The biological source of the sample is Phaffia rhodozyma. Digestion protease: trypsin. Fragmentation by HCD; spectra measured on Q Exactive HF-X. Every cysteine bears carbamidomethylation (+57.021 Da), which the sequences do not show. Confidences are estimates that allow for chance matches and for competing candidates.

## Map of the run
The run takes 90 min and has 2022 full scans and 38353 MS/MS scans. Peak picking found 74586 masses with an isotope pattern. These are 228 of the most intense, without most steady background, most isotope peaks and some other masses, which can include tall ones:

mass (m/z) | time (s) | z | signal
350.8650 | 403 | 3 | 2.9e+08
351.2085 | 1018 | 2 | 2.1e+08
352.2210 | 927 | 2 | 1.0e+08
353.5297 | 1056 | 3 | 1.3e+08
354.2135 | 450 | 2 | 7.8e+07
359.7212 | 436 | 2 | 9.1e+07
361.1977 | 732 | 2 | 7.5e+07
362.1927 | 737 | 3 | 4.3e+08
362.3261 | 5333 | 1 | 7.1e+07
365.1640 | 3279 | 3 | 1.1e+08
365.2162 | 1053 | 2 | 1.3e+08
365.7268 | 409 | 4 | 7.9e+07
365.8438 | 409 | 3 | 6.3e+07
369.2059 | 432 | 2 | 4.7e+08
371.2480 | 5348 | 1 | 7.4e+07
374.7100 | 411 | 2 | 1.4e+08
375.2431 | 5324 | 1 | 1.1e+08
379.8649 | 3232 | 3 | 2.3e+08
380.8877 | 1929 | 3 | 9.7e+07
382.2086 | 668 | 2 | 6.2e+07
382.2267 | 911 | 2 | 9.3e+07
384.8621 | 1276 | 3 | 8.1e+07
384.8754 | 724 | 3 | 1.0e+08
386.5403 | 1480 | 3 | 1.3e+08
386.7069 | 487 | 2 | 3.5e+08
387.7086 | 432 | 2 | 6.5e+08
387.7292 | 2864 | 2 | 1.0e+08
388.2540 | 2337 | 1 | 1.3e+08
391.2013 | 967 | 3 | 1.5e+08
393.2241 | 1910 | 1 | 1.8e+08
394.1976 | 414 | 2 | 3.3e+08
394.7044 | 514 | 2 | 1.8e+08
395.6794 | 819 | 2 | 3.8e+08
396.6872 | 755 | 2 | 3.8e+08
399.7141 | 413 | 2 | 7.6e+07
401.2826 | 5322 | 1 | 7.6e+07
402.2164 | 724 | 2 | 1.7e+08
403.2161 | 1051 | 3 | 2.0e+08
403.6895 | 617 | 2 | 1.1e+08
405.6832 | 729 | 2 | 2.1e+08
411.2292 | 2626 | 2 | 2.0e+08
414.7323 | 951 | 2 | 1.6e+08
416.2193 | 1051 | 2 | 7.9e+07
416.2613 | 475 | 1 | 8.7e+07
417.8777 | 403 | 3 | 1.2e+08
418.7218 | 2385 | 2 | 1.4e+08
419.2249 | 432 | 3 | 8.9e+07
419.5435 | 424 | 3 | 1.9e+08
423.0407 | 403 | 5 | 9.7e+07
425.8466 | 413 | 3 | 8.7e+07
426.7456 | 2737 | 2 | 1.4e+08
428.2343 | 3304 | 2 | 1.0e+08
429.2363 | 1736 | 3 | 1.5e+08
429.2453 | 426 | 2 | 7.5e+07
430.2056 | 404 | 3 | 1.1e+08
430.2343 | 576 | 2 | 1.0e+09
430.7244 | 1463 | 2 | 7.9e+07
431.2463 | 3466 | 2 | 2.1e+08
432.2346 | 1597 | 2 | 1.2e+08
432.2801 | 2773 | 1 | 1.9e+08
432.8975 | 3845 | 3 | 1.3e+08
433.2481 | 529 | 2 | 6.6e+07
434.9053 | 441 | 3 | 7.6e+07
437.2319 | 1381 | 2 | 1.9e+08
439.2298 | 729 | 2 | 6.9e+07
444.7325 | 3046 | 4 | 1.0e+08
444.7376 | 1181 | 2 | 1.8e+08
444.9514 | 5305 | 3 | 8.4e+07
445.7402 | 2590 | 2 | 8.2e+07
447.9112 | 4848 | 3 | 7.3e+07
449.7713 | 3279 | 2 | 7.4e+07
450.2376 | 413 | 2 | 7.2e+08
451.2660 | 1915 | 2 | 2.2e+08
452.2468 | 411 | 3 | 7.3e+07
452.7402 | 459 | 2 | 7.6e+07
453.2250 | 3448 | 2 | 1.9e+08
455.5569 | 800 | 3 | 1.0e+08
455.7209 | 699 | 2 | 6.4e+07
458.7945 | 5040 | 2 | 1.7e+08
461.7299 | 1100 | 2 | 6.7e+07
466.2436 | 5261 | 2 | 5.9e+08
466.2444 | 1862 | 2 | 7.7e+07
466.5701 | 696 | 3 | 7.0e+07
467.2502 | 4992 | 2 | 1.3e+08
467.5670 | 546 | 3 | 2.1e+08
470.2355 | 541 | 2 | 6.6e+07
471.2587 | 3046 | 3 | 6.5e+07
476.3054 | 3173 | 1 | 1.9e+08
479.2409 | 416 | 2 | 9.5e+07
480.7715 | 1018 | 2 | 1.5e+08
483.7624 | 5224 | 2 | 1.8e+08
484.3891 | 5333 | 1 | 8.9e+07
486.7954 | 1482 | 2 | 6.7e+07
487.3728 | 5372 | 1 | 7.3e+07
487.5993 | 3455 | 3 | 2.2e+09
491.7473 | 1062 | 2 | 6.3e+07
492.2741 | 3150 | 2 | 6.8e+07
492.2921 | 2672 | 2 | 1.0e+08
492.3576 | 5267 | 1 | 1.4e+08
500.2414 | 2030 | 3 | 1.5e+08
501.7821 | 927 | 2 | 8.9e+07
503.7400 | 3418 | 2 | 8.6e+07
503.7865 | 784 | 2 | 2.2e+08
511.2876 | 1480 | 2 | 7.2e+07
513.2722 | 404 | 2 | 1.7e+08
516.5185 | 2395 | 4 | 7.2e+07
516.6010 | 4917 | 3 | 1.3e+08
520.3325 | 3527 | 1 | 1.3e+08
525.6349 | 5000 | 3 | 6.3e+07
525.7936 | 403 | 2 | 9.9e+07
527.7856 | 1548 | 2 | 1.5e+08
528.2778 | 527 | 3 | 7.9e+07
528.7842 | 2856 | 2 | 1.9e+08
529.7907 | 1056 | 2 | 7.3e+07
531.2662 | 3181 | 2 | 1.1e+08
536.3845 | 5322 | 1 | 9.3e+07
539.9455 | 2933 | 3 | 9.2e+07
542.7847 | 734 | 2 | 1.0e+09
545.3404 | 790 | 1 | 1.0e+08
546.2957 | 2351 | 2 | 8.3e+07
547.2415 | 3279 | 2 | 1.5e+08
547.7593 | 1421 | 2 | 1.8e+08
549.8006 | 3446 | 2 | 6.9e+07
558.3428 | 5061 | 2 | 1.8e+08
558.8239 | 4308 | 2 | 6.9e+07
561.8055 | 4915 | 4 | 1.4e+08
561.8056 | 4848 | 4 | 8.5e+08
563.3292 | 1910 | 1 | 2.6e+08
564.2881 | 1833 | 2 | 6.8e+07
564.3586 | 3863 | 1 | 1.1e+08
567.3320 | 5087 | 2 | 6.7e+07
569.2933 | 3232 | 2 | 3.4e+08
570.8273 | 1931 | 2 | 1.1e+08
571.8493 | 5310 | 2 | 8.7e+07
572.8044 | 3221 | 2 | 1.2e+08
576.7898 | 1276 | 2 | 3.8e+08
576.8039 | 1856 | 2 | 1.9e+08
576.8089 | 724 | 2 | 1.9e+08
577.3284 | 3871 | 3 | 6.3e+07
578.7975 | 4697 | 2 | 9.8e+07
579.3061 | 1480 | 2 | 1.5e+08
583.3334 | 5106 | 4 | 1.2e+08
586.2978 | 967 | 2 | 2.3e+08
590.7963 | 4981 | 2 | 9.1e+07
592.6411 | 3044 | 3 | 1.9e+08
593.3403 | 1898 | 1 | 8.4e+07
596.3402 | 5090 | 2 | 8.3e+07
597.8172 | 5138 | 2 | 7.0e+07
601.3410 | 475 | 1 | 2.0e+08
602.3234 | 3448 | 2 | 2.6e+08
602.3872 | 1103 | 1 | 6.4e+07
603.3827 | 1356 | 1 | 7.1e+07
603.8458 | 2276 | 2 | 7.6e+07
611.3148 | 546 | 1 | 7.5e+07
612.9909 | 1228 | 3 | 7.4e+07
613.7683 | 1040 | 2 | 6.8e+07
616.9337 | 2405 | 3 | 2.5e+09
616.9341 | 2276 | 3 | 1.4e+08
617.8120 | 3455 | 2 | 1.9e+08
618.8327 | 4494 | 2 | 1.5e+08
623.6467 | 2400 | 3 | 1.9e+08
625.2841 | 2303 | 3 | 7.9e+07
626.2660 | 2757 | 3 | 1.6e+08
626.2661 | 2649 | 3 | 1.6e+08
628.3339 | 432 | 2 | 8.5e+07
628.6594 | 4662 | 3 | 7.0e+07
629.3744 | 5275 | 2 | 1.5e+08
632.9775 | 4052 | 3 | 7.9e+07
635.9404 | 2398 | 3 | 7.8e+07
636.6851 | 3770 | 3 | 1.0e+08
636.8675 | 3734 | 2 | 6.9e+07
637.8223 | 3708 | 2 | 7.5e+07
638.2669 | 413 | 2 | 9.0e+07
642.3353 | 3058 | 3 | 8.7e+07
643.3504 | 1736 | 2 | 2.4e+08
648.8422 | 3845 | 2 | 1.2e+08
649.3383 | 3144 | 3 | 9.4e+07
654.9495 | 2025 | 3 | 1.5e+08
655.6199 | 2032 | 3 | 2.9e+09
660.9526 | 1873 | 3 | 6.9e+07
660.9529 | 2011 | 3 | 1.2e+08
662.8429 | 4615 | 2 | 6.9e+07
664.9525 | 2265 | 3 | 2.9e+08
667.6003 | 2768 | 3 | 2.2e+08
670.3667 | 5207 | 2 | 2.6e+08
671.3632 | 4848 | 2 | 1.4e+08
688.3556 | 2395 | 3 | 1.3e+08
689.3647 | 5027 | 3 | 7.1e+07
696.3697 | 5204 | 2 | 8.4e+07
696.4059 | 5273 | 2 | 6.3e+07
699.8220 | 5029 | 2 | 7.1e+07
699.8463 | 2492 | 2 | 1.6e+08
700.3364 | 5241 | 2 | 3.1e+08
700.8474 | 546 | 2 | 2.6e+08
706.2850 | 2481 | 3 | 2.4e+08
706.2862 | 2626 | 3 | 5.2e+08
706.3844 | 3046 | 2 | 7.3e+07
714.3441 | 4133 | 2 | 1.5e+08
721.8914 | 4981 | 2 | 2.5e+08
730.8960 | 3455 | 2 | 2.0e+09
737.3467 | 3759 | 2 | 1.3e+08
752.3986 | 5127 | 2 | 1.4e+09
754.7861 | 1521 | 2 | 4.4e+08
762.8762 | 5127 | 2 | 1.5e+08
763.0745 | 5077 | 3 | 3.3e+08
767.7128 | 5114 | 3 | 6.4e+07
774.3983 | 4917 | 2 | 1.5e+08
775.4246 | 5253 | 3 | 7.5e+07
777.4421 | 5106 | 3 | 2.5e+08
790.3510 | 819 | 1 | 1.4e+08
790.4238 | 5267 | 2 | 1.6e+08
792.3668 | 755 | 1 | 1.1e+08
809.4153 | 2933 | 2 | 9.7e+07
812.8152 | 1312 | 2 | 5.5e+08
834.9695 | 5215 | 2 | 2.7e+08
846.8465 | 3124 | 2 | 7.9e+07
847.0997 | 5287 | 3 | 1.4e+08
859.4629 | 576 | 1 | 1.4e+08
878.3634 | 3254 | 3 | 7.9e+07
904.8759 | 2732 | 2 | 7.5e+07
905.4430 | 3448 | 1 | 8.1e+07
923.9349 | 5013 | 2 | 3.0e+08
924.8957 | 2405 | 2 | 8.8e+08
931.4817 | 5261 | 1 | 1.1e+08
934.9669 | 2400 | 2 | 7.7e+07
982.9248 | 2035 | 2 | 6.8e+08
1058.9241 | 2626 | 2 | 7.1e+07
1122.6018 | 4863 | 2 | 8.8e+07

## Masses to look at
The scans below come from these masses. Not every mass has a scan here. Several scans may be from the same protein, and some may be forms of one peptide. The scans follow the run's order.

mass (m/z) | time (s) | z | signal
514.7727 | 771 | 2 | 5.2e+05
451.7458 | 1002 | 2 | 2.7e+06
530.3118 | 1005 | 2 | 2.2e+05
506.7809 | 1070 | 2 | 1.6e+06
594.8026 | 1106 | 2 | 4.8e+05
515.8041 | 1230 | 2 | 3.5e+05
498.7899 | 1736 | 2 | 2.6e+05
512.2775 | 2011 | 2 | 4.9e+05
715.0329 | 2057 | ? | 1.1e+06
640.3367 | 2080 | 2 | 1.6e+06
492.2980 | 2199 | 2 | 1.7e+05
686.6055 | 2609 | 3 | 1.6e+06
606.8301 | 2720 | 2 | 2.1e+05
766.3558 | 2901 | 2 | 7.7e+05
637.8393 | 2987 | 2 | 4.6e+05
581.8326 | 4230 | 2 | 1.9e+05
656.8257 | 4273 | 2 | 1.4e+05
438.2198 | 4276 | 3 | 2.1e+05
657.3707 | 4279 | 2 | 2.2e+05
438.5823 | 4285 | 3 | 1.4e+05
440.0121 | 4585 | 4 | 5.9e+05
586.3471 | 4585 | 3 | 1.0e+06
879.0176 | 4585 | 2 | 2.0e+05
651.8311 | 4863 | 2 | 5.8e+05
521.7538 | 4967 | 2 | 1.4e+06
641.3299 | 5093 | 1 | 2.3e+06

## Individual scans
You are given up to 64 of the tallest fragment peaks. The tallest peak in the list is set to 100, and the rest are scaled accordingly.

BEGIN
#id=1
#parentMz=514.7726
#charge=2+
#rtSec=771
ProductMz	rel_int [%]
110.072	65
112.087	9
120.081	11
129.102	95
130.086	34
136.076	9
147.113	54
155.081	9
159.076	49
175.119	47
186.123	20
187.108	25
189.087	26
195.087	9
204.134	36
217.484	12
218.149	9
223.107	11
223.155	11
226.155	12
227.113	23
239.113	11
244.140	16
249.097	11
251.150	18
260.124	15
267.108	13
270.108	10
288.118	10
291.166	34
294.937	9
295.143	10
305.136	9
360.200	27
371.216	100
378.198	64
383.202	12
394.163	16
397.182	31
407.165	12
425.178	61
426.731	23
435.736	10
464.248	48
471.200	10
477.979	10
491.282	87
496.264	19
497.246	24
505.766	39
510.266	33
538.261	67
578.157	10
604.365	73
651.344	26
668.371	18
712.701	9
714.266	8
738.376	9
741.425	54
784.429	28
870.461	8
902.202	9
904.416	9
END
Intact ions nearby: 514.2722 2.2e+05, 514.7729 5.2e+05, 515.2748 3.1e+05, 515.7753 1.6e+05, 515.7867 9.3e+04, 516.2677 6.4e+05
Fragment ions: immonium H = 110.07, y1-H2O+ = 129.10, y1-NH3+ = 130.09, y1+ = 147.11, b2+ = 159.08, y2-H2O+ = 186.12, y2-NH3+ = 187.11, y2+ = 204.13, int HI-CO = 223.16, int EH-CO = 239.11, int EH-H2O = 249.10, int HI = 251.15, a3+ = 260.12, int EH = 267.11, b3-H2O+ = 270.11, b3+ = 288.12, y3+ = 291.17, y7++ = 371.22, y4+ = 378.20, a4+ = 397.18, b4-H2O+ = 407.17, b4+ = 425.18, y8-H2O++ = 426.73, y8++ = 435.74, y9++ = 464.25, y5+ = 491.28, parent-H2O++ = 505.77, a5+ = 510.27, b5+ = 538.26, y6+ = 604.37, b6+ = 651.34, b7+ = 738.38, y7+ = 741.43, y8+ = 870.46
Leading candidate: TGEHIISSGK (near certain)
Protein: Uncharacterized conserved protein, contains RCC1 domain (A0A0F7SQB7, Phaffia rhodozyma)

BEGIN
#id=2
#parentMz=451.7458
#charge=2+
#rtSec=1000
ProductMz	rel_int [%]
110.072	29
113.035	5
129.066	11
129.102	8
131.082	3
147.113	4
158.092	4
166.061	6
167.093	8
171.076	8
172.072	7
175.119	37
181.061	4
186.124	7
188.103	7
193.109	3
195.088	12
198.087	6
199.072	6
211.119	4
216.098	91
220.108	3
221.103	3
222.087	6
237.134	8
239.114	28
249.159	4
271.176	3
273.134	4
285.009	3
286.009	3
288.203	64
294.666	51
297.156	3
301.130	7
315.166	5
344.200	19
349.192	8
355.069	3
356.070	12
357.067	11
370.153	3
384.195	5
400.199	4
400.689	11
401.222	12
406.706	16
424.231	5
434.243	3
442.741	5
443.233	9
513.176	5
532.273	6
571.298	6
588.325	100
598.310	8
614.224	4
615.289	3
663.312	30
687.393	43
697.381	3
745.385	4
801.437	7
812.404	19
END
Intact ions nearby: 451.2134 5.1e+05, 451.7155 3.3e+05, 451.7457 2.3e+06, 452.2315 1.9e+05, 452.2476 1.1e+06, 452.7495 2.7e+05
Fragment ions: immonium H = 110.07, y1-NH3+ = 158.09, y1+ = 175.12, a2+ = 188.10, b2-H2O+ = 198.09, b2-NH3+ = 199.07, b2+ = 216.10, int VH = 237.13, y2-NH3+ = 271.18, int HY-CO = 273.13, y2+ = 288.20, y4++ = 294.67, b3-H2O+ = 297.16, int HY = 301.13, b3+ = 315.17, y5++ = 344.20, int VHY = 400.20, y6++ = 401.22, y3-NH3+ = 434.24, parent-H2O++ = 442.74, parent-NH3++ = 443.23, y4-NH3+ = 571.30, y4+ = 588.33, b5+ = 615.29, y5+ = 687.39, y6+ = 801.44
Leading candidate: TNVHYIR (very likely)
Protein: Myosin 5 (A0A0F7SR07, Phaffia rhodozyma)

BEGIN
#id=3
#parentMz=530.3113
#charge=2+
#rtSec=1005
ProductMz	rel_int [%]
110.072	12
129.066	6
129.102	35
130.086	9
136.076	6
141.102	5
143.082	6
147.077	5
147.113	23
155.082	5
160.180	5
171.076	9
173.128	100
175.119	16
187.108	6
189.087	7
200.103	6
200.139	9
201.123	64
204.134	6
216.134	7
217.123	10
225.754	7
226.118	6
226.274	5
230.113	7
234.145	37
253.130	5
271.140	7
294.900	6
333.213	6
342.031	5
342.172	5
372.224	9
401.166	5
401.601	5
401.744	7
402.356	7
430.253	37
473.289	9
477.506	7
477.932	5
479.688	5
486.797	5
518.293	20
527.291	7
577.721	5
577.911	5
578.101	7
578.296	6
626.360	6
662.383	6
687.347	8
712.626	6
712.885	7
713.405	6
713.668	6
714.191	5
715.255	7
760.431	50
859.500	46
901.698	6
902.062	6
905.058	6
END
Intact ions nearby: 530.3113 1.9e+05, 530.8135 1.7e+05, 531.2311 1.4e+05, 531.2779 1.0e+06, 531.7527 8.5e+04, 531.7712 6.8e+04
Fragment ions: y1-H2O+ = 129.10, y1-NH3+ = 130.09, y1+ = 147.11, a2+ = 173.13, int VS = 187.11, b2+ = 201.12, y2-H2O+ = 216.13, y2+ = 234.15, y3+ = 333.21, y7++ = 430.25, y8++ = 486.80, y5+ = 518.29, int VK[+114.0429]NA = 527.29, y6+ = 760.43, y7+ = 859.50
Leading candidate: SLVK[+114.0429]NAVSK (near certain)
Protein: Protein transport protein SFT2 (A0A0F7SUW5, Phaffia rhodozyma)

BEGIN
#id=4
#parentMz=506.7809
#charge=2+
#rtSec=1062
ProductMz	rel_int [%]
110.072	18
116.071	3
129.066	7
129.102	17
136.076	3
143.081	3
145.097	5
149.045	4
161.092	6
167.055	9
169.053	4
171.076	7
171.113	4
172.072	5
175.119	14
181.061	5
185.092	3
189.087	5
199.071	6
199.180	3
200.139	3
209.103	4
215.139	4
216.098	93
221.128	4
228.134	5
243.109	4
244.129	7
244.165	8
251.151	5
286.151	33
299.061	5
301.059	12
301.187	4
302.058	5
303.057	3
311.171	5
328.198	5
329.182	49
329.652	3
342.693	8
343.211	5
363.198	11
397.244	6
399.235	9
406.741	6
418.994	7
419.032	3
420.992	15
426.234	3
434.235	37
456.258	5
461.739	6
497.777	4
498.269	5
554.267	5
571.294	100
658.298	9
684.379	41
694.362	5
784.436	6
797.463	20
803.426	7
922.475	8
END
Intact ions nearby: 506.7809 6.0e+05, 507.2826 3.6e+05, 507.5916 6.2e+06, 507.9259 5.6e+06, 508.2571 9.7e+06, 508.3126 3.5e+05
Fragment ions: immonium H = 110.07, int ST-CO = 161.09, int ST-H2O = 171.08, y1+ = 175.12, int ST = 189.09, b2-NH3+ = 199.07, int NL-CO = 200.14, int HA = 209.10, b2+ = 216.10, int NL = 228.13, int IH = 251.15, y5++ = 286.15, a3+ = 301.19, b3-H2O+ = 311.17, b3+ = 329.18, y6++ = 342.69, y3+ = 363.20, y7++ = 399.24, y4+ = 434.24, y8++ = 456.26, parent-H2O++ = 497.78, parent-NH3++ = 498.27, y5-NH3+ = 554.27, y5+ = 571.29, y6+ = 684.38, y7+ = 797.46
Leading candidate: TNLIHASTR (near certain)
Protein: Histone H3 (Lys4) methyltransferase complex and RNA cleavage factor II complex, subunit SWD2 (A0A0F7SU95, Phaffia rhodozyma)

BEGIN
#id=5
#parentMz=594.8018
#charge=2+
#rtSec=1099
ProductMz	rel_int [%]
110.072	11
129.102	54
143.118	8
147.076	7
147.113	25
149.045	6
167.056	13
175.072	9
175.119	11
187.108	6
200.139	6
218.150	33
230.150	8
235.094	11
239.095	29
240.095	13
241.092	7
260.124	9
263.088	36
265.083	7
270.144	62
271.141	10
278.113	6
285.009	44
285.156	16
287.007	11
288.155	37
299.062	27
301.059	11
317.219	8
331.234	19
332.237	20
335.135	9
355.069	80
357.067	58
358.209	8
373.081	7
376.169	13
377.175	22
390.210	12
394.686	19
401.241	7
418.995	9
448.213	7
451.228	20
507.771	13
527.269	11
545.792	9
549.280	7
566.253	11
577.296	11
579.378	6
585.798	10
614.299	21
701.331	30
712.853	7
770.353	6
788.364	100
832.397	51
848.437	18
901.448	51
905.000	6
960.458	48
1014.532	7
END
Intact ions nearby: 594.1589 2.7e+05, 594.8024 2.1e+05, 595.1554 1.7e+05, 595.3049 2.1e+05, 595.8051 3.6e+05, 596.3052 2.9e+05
Fragment ions: immonium H = 110.07, a2+ = 147.08, b2+ = 175.07, y1+ = 175.12, b3-H2O+ = 270.14, b3+ = 288.16, y4+ = 390.21, y8++ = 394.69, b4+ = 401.24, y9++ = 451.23, y10++ = 507.77, y5+ = 527.27, parent-H2O++ = 585.80, y6+ = 614.30, y7+ = 701.33, y8-H2O+ = 770.35, y8+ = 788.36, y9+ = 901.45, y10+ = 1014.53
Leading candidate: SSILSSSHSAGR (near certain)
Protein: Myosin 5 (A0A0F7SR07, Phaffia rhodozyma)

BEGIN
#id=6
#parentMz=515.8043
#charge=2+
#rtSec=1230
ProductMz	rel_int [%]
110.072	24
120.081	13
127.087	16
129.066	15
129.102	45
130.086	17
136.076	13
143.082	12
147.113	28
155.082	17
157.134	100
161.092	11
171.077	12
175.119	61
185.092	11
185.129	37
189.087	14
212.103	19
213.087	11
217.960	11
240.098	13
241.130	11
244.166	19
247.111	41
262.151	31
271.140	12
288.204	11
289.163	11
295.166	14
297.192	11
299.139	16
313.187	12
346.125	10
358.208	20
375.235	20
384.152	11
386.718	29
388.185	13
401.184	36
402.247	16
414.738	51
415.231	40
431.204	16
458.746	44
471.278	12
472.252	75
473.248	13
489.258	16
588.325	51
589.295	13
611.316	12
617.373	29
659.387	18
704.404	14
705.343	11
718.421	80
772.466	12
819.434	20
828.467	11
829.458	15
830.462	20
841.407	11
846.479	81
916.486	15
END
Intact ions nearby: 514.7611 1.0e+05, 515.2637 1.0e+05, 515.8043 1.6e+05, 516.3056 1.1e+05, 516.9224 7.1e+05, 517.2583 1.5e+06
Fragment ions: a2+ = 157.13, y1+ = 175.12, b2+ = 185.13, y2+ = 262.15, b3+ = 313.19, y3-NH3+ = 358.21, y3+ = 375.24, y6-H2O++ = 414.74, y6-NH3++ = 415.23, y7-H2O++ = 471.28, int QTK[+114.0429] = 472.25, y4+ = 617.37, y5+ = 718.42, y6-H2O+ = 828.47, y6-NH3+ = 829.46, y6+ = 846.48
Leading candidate: ALQTK[+114.0429]LSR (near certain)
Protein: T-snare (A0A0F7SH29, Phaffia rhodozyma)

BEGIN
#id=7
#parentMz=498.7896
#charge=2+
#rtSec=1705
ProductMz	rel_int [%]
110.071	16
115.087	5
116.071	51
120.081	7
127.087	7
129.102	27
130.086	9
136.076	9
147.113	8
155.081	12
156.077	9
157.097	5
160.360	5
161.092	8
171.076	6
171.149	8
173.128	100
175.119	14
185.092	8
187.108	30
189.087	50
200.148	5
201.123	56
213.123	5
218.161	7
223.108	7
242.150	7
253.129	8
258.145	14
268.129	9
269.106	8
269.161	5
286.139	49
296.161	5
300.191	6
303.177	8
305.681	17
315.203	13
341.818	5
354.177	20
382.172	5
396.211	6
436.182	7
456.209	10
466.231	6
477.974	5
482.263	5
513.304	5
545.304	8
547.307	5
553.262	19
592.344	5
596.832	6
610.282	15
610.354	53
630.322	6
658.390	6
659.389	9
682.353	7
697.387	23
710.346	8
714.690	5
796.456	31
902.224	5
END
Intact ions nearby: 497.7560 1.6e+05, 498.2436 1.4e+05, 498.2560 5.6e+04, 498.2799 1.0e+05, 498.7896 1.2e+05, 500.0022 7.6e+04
Fragment ions: y1-H2O+ = 129.10, y1-NH3+ = 130.09, y1+ = 147.11, a2+ = 173.13, b2+ = 201.12, int PPT = 296.16, b3+ = 300.19, y6++ = 305.68, y3+ = 315.20, y5+ = 513.30, y6-H2O+ = 592.34, y6+ = 610.35, y7+ = 697.39, y8+ = 796.46
Leading candidate: TVVSPPTPAK (very likely)
Protein: non-specific serine/threonine protein kinase (A0A0F7SYL2, Phaffia rhodozyma)

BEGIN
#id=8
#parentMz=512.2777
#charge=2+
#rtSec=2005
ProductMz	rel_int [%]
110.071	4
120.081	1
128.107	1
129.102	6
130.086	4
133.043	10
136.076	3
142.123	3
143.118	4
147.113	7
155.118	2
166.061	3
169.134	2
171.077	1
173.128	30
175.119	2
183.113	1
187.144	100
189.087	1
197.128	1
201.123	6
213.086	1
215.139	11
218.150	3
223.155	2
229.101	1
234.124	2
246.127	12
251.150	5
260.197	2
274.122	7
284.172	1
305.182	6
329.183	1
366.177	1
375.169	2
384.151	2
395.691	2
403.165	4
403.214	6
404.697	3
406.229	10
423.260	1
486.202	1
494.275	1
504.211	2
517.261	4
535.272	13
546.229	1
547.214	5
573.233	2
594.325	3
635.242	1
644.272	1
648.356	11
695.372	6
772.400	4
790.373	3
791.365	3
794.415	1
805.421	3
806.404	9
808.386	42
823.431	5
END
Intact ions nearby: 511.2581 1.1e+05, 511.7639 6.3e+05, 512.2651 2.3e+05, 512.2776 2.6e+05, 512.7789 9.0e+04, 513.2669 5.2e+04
Fragment ions: y1-H2O+ = 129.10, y1-NH3+ = 130.09, immonium Y = 136.08, y1+ = 147.11, a2+ = 173.13, b2-H2O+ = 183.11, b2+ = 201.12, y2+ = 260.20, b3+ = 329.18, y7-H2O++ = 403.21, y3-NH3+ = 406.23, y3+ = 423.26, y5+ = 594.33, y6+ = 695.37, y7-H2O+ = 805.42, y7-NH3+ = 806.40, y7+ = 823.43
Leading candidate: TVQTGNYLK (near certain)
Protein: Chromosome condensation complex Condensin, subunit G (A0A0F7SF44, Phaffia rhodozyma)
Further peaks fit a co-eluting peptide: TICIETSAK, charge 2, m/z 511.76; its peaks: b2+ = 215.14, y2+ = 218.15, y3+ = 305.18, b3+ = 375.17, y5+ = 535.27, y6+ = 648.36, y7+ = 808.39

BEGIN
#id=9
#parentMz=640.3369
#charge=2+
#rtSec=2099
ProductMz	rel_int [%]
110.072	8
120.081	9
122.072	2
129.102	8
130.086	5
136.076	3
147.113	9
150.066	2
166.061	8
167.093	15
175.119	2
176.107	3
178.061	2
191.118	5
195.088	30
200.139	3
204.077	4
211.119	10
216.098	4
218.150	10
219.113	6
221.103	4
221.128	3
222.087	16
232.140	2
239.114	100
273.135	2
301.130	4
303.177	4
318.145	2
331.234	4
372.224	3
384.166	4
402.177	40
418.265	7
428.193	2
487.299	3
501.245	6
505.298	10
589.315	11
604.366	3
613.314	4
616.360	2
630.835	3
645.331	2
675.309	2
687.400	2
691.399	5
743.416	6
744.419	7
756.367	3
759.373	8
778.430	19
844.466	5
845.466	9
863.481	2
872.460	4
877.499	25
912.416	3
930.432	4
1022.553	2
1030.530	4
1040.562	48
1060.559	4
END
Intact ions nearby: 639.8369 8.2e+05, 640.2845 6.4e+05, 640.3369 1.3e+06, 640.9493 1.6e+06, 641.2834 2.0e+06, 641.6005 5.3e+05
Fragment ions: immonium H = 110.07, y1-H2O+ = 129.10, y1-NH3+ = 130.09, immonium Y = 136.08, y1+ = 147.11, y2-H2O+ = 200.14, a2+ = 211.12, y2+ = 218.15, b2-H2O+ = 221.10, b2+ = 239.11, int HY-CO = 273.14, int HY = 301.13, y3+ = 331.23, b3-H2O+ = 384.17, b3+ = 402.18, y4+ = 418.27, b4+ = 501.25, y5+ = 505.30, y11++ = 589.32, y6+ = 604.37, parent-H2O++ = 630.84, b6+ = 675.31, y7+ = 691.40, b7-H2O+ = 756.37, y8+ = 778.43, y9+ = 877.50, b9-H2O+ = 930.43, y10-H2O+ = 1022.55, y10+ = 1040.56
Leading candidate: THYVSSVSSLAK selected as M+1 (near certain)
Protein: Predicted nucleolar protein involved in ribosome biogenesis (A0A0F7SHQ1, Phaffia rhodozyma)

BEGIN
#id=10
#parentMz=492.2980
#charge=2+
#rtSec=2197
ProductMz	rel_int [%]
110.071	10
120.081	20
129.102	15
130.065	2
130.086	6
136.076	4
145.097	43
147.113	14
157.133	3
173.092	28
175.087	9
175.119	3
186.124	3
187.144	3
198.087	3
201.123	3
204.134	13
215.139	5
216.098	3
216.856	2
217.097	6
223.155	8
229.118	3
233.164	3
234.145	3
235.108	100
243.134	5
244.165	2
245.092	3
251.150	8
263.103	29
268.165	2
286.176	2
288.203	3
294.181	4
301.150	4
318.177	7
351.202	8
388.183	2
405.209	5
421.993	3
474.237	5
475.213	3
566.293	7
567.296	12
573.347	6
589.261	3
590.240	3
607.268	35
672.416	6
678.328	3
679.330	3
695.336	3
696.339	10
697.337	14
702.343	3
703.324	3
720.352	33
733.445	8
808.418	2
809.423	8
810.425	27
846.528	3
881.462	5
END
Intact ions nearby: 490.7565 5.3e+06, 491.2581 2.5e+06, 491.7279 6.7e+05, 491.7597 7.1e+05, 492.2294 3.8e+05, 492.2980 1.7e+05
Fragment ions: immonium H = 110.07, y1-H2O+ = 129.10, y1-NH3+ = 130.09, y1+ = 147.11, a2+ = 223.16, y2+ = 234.15, b2+ = 251.15, y7+ = 733.45, y8+ = 846.53
Leading candidate: HLTVVSLSK (very likely)
Protein: COP9 signalosome, subunit CSN7 (A0A0F7SJ07, Phaffia rhodozyma)
Further peaks fit a co-eluting peptide: TALESQFGK, charge 2, m/z 490.76; its peaks: b2+ = 173.09, y2+ = 204.13, b3+ = 286.18, y3+ = 351.20, y5+ = 566.29, y6+ = 695.34, y7+ = 808.42

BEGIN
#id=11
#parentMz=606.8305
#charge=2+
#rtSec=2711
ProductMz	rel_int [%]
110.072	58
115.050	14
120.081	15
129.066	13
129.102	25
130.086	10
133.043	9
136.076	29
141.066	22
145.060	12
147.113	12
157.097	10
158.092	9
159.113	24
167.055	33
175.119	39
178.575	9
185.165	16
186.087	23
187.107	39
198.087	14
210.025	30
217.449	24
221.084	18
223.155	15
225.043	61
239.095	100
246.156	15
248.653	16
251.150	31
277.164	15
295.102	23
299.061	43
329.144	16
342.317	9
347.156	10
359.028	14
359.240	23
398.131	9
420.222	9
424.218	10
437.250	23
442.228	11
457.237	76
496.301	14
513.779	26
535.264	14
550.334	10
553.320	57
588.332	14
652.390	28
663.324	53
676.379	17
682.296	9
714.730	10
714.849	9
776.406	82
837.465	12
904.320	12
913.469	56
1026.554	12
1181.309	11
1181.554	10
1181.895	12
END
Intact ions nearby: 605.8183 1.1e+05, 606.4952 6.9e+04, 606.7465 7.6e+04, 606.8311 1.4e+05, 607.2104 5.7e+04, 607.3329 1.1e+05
Fragment ions: immonium H = 110.07, immonium C(cam) = 133.04, y1-NH3+ = 158.09, a2+ = 159.11, y1+ = 175.12, b2+ = 187.11, b4+ = 437.25, y7++ = 457.24, y8++ = 513.78, y4+ = 535.26, b5+ = 550.33, y5+ = 663.32, y6+ = 776.41, y7+ = 913.47, y8+ = 1026.55
Leading candidate: SVIHLQSCIR (near certain)
Protein: Myosin 5 (A0A0F7SR07, Phaffia rhodozyma)

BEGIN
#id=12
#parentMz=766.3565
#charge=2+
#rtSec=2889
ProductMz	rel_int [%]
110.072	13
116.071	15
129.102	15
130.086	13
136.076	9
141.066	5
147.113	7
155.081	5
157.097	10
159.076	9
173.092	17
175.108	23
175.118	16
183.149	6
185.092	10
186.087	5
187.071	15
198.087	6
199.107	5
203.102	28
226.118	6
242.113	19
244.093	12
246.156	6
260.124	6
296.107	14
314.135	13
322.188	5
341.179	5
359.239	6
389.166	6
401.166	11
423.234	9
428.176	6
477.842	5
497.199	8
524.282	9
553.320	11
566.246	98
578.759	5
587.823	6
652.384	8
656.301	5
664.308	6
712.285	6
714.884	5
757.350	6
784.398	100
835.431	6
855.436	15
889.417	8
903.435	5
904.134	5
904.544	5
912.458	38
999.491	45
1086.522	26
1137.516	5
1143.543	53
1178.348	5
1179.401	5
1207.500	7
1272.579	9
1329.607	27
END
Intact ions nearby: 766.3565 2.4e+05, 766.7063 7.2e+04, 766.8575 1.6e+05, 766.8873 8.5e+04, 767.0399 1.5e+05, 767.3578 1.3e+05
Fragment ions: immonium Y = 136.08, int TG-H2O = 141.07, int TG = 159.08, a2+ = 175.11, y1+ = 175.12, b2-H2O+ = 185.09, int GE = 187.07, b2+ = 203.10, int GAP = 226.12, b3-H2O+ = 242.11, int GEG = 244.09, b3+ = 260.12, y2+ = 322.19, b4+ = 389.17, y3+ = 423.23, b5-H2O+ = 428.18, y4+ = 524.28, y13-H2O++ = 656.30, parent-H2O++ = 757.35, y6+ = 784.40, y7+ = 855.44, y8+ = 912.46, y9+ = 999.49, y10+ = 1086.52, y11+ = 1143.54, y12+ = 1272.58, y13+ = 1329.61
Leading candidate: TTGEGSSGAPYTTFR (near certain)
Protein: Uncharacterized conserved protein, contains RCC1 domain (A0A0F7SQB7, Phaffia rhodozyma)

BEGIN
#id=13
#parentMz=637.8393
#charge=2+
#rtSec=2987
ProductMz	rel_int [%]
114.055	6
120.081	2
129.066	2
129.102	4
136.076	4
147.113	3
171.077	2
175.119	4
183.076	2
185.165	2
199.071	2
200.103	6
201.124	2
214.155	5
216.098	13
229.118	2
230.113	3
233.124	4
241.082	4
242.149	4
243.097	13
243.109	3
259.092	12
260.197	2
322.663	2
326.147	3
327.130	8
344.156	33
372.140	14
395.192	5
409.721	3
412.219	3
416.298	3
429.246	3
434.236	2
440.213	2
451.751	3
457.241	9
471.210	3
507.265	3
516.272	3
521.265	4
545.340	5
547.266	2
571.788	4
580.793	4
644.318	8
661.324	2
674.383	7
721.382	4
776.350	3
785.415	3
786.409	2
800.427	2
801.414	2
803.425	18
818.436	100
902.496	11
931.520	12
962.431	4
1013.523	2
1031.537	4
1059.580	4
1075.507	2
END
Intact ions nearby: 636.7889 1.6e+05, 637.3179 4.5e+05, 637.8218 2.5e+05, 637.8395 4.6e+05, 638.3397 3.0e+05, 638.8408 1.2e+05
Fragment ions: y1+ = 175.12, b2-NH3+ = 199.07, int SL = 201.12, int QL-CO = 214.16, b2+ = 216.10, int QL = 242.15, int NQ = 243.11, b3-H2O+ = 326.15, b3-NH3+ = 327.13, b3+ = 344.16, y8++ = 409.72, a4+ = 429.25, y4+ = 434.24, b4-NH3+ = 440.21, b4+ = 457.24, y5+ = 521.27, y7+ = 721.38, y8-H2O+ = 800.43, y8-NH3+ = 801.41, y8+ = 818.44, y9+ = 931.52, y10+ = 1059.58
Leading candidate: TNQLPSLSASTR (near certain)
Protein: non-specific serine/threonine protein kinase (A0A0F7SYL2, Phaffia rhodozyma)

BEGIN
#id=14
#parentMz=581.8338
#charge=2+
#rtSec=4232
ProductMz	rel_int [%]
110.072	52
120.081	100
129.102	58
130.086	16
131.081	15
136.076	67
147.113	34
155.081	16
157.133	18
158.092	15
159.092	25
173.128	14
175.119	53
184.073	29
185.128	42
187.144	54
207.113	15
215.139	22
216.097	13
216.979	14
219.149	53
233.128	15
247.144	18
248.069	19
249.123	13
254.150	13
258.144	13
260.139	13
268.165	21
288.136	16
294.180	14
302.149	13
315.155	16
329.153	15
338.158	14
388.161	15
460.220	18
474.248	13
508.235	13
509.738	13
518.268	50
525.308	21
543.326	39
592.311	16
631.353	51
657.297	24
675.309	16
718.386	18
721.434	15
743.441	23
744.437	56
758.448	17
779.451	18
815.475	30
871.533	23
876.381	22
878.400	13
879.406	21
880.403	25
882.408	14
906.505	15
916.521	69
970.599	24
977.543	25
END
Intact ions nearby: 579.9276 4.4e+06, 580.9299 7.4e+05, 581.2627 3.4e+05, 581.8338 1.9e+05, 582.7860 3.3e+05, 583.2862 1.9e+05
Fragment ions: immonium F = 120.08, y1-NH3+ = 158.09, y1+ = 175.12, a2+ = 219.15, b2+ = 247.14, y4+ = 518.27, y5+ = 631.35, y6+ = 744.44, y7+ = 815.48, y8+ = 916.52
Leading candidate: VFTALLTQNR (near certain)
Protein: Predicted nucleolar protein involved in ribosome biogenesis (A0A0F7SHQ1, Phaffia rhodozyma)

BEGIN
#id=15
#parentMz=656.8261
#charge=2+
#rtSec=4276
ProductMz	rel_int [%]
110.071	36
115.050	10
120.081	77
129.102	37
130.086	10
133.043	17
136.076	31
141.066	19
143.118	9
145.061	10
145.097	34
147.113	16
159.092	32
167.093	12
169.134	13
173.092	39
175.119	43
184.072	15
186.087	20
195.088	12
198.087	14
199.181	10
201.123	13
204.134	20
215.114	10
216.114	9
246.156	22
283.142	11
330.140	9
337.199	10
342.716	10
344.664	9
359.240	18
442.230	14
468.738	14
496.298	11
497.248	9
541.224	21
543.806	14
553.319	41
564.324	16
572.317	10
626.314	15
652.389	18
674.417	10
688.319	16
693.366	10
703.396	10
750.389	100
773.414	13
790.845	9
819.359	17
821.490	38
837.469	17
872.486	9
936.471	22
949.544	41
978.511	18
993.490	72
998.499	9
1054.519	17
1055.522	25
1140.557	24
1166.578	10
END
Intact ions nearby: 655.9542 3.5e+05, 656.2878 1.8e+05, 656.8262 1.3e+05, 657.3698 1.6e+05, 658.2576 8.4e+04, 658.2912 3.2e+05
Fragment ions: immonium F = 120.08, a2+ = 145.10, immonium W = 159.09, b2+ = 173.09, y1+ = 175.12, y6++ = 468.74, y7++ = 497.25, y3+ = 564.32, y4+ = 693.37, y5+ = 750.39, y6+ = 936.47, y7+ = 993.49, y8+ = 1140.56
Leading candidate: TAFGWGEFK[+114.0429]R (near certain)
Protein: Src homology-3 domain (A0A0F7SLA8, Phaffia rhodozyma)
Further peaks fit a co-eluting peptide: GGAGSGGGSCYGCGQVGHLAR, charge 3, m/z 655.62; its peaks: b2+ = 115.05, b3+ = 186.09, y2+ = 246.16, b5+ = 330.14, y3+ = 359.24, y4+ = 496.30, y5+ = 553.32, y6+ = 652.39, y8+ = 837.47, y10+ = 1054.52

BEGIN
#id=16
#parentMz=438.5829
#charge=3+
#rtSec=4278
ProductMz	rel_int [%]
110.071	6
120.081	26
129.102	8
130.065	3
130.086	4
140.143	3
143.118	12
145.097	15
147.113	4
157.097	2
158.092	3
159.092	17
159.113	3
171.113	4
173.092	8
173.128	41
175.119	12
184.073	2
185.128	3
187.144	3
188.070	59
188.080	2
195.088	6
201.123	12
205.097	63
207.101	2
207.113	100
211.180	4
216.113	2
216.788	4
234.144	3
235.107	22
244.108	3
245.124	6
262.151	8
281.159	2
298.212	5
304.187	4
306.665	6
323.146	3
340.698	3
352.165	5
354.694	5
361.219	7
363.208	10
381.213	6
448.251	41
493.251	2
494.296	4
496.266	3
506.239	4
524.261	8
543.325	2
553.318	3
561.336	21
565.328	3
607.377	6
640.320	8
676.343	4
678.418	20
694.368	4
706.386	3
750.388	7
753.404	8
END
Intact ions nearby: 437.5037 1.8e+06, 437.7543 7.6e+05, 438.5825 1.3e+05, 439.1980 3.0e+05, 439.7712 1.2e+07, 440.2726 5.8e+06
Fragment ions: immonium H = 110.07, immonium F = 120.08, a2+ = 143.12, y1-NH3+ = 158.09, b2+ = 171.11, y1+ = 175.12, y4-NH3++ = 216.11, y2-NH3+ = 245.12, y2+ = 262.15, int GHQ = 323.15, y3+ = 361.22, y4+ = 448.25, b5+ = 493.25, y5-H2O+ = 543.33, y5+ = 561.34, b6+ = 640.32, b7+ = 753.40
Leading candidate: GLGHQFLLSVSR (near certain)
Protein: Predicted GTP-binding protein (ODN superfamily) (A0A0F7SX44, Phaffia rhodozyma)

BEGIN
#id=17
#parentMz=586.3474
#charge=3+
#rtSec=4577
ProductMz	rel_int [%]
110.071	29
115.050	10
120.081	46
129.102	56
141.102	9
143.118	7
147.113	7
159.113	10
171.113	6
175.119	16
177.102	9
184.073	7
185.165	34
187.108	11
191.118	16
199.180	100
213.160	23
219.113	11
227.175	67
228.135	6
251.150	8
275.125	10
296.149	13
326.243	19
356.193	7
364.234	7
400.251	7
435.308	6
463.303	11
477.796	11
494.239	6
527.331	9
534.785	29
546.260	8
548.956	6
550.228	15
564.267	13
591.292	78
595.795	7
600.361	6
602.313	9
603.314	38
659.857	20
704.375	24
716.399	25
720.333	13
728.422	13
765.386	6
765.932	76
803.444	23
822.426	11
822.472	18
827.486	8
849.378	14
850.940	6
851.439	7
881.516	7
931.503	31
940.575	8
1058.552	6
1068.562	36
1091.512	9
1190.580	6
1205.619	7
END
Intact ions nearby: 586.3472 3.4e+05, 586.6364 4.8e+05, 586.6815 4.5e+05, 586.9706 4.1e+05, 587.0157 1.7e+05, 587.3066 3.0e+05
Fragment ions: immonium H = 110.07, y1+ = 175.12, int LV-CO = 185.17, a2+ = 199.18, int LV = 213.16, b2+ = 227.18, int QV = 228.14, int LH = 251.15, int HH = 275.13, y5++ = 296.15, b3+ = 326.24, int ILH = 364.23, int VILH = 463.30, b8++ = 477.80, y4+ = 494.24, b9++ = 527.33, y9++ = 534.79, y5+ = 591.29, y10++ = 603.31, y11++ = 659.86, y6+ = 704.38, y12++ = 716.40, y13++ = 765.93, y7+ = 803.44, y14++ = 822.47, y8+ = 931.50, y9+ = 1068.56, y10+ = 1205.62
Leading candidate: ILVILHHQVLPSMTR (near certain)
Protein: Predicted nucleolar protein involved in ribosome biogenesis (A0A0F7SHQ1, Phaffia rhodozyma)

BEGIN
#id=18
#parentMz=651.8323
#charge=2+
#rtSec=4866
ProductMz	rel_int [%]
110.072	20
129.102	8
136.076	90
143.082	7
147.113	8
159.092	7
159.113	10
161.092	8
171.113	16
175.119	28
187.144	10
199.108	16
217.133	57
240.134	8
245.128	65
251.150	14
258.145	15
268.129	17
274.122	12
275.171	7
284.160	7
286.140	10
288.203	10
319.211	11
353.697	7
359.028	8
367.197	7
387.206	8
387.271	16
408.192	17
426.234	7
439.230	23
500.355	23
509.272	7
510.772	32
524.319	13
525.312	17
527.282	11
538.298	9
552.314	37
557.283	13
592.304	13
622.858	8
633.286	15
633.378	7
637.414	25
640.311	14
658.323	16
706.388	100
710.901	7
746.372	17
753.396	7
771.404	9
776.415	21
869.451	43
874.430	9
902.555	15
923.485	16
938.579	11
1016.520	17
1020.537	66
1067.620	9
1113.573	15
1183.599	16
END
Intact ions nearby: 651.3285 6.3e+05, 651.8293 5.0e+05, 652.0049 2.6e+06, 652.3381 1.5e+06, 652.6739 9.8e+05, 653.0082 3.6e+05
Fragment ions: immonium Y = 136.08, a2+ = 161.09, y1+ = 175.12, a3+ = 258.15, b3-H2O+ = 268.13, b3+ = 286.14, y2+ = 288.20, y6++ = 353.70, int PFY = 408.19, y4+ = 538.30, y5-NH3+ = 592.30, y6+ = 706.39, y7+ = 869.45, y8+ = 1016.52, y9+ = 1113.57
Leading candidate: STPFYPASYIR selected as M+1 (near certain)
Protein: Predicted nucleolar protein involved in ribosome biogenesis (A0A0F7SHQ1, Phaffia rhodozyma)

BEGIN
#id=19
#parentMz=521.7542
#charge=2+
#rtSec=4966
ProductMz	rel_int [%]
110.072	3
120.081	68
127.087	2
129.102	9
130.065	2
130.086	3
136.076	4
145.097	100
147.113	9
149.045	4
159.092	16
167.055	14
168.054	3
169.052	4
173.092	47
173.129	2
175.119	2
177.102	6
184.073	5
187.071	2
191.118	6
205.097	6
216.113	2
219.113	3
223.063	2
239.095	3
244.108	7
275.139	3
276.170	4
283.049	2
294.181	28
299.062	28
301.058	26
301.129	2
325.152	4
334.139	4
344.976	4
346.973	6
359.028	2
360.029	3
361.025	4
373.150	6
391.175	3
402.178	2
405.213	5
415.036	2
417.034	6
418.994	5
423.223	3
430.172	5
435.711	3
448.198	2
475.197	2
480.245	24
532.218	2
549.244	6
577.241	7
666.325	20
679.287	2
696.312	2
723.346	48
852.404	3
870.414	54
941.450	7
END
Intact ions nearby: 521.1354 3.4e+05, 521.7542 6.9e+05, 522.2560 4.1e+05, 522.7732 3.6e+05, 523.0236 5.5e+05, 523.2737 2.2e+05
Compared with scan 15, the neutral mass is about 270.14 Da lighter. Recurring here: scan 15's b2+. Shifted by that mass: that scan's y3+ to 294.18 (y2+ here), y4+ to 423.22 (y3+ here), y5+ to 480.25 (y4+ here), y6+ to 666.33 (y5+ here), y7+ to 723.35 (y6+ here).
Fragment ions: immonium F = 120.08, y1-H2O+ = 129.10, y1-NH3+ = 130.09, a2+ = 145.10, y1+ = 147.11, immonium W = 159.09, b2+ = 173.09, int FG-CO = 177.10, int GE = 187.07, int AF-CO = 191.12, int FG = 205.10, int GW-CO = 216.11, int AF = 219.11, int GW = 244.11, y2-H2O+ = 276.17, y2+ = 294.18, int GWG = 301.13, y5-NH3++ = 325.15, int GEF = 334.14, int WGE = 373.15, int FGW = 391.18, y3-H2O+ = 405.21, y3+ = 423.22, int GWGE = 430.17, y7++ = 435.71, int FGWG = 448.20, y4+ = 480.25, y5+ = 666.33, y6+ = 723.35, y7-H2O+ = 852.40, y7+ = 870.41, y8+ = 941.45
Leading candidate: TAFGWGEFK (near certain)
Protein: Src homology-3 domain (A0A0F7SLA8, Phaffia rhodozyma)

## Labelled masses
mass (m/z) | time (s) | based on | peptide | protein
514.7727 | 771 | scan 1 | TGEHIISSGK | Uncharacterized conserved protein, contains RCC1 domain (A0A0F7SQB7)
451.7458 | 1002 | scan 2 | TNVHYIR | Myosin 5 (A0A0F7SR07)
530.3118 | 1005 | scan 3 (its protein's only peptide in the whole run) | SLVK[+114.0429]NAVSK | Protein transport protein SFT2 (A0A0F7SUW5) (rests on one peptide)
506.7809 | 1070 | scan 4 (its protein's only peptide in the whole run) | TNLIHASTR | Histone H3 (Lys4) methyltransferase complex and RNA cleavage factor II complex, subunit SWD2 (A0A0F7SU95) (rests on one peptide)
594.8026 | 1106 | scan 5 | SSILSSSHSAGR | Myosin 5 (A0A0F7SR07)
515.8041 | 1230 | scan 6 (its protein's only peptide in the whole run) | ALQTK[+114.0429]LSR | T-snare (A0A0F7SH29) (rests on one peptide)
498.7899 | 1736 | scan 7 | TVVSPPTPAK | non-specific serine/threonine protein kinase (A0A0F7SYL2)
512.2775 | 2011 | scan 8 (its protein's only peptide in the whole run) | TVQTGNYLK | Chromosome condensation complex Condensin, subunit G (A0A0F7SF44) (rests on one peptide)
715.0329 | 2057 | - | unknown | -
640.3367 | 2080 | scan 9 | THYVSSVSSLAK selected as M+1 | Predicted nucleolar protein involved in ribosome biogenesis (A0A0F7SHQ1)
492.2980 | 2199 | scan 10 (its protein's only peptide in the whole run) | HLTVVSLSK | COP9 signalosome, subunit CSN7 (A0A0F7SJ07) (rests on one peptide)
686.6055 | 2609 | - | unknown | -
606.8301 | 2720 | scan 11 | SVIHLQSCIR | Myosin 5 (A0A0F7SR07)
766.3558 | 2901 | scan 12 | TTGEGSSGAPYTTFR | Uncharacterized conserved protein, contains RCC1 domain (A0A0F7SQB7)
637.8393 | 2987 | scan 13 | TNQLPSLSASTR | non-specific serine/threonine protein kinase (A0A0F7SYL2)
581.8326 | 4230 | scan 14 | VFTALLTQNR | Predicted nucleolar protein involved in ribosome biogenesis (A0A0F7SHQ1)
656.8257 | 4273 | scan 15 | TAFGWGEFK[+114.0429]R | Src homology-3 domain (A0A0F7SLA8)
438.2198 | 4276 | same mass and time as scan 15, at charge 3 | TAFGWGEFK[+114.0429]R | Src homology-3 domain (A0A0F7SLA8)
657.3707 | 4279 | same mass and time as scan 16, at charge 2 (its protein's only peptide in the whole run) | GLGHQFLLSVSR | Predicted GTP-binding protein (ODN superfamily) (A0A0F7SX44) (rests on one peptide)
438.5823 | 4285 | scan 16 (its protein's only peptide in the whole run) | GLGHQFLLSVSR | Predicted GTP-binding protein (ODN superfamily) (A0A0F7SX44) (rests on one peptide)
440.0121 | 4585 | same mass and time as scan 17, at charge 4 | ILVILHHQVLPSMTR | Predicted nucleolar protein involved in ribosome biogenesis (A0A0F7SHQ1)
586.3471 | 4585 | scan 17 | ILVILHHQVLPSMTR | Predicted nucleolar protein involved in ribosome biogenesis (A0A0F7SHQ1)
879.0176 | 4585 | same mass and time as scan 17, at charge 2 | ILVILHHQVLPSMTR | Predicted nucleolar protein involved in ribosome biogenesis (A0A0F7SHQ1)
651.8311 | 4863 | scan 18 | STPFYPASYIR selected as M+1 | Predicted nucleolar protein involved in ribosome biogenesis (A0A0F7SHQ1)
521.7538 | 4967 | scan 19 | TAFGWGEFK | Src homology-3 domain (A0A0F7SLA8)
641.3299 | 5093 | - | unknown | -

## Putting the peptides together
- Scans 1 and 12: 2 peptides of Uncharacterized conserved protein, contains RCC1 domain (A0A0F7SQB7, Phaffia rhodozyma). These scans cover residues 236-245 and 348-362 of its 566 residues.
- Scans 2, 5 and 11: 3 peptides of Myosin 5 (A0A0F7SR07, Phaffia rhodozyma). These scans cover residues 663-674, 719-725 and 954-963 of its 1644 residues.
- Scans 7 and 13: 2 peptides of non-specific serine/threonine protein kinase (A0A0F7SYL2, Phaffia rhodozyma). These scans cover residues 479-488 and 656-667 of its 729 residues.
- Scans 9, 14, 17 and 18: 4 peptides of Predicted nucleolar protein involved in ribosome biogenesis (A0A0F7SHQ1, Phaffia rhodozyma). These scans cover residues 74-83, 173-183, 402-416 and 588-599 of its 688 residues.
- Scans 15 and 19: 2 peptides of Src homology-3 domain (A0A0F7SLA8, Phaffia rhodozyma). These scans cover residues 359-368 of its 484 residues.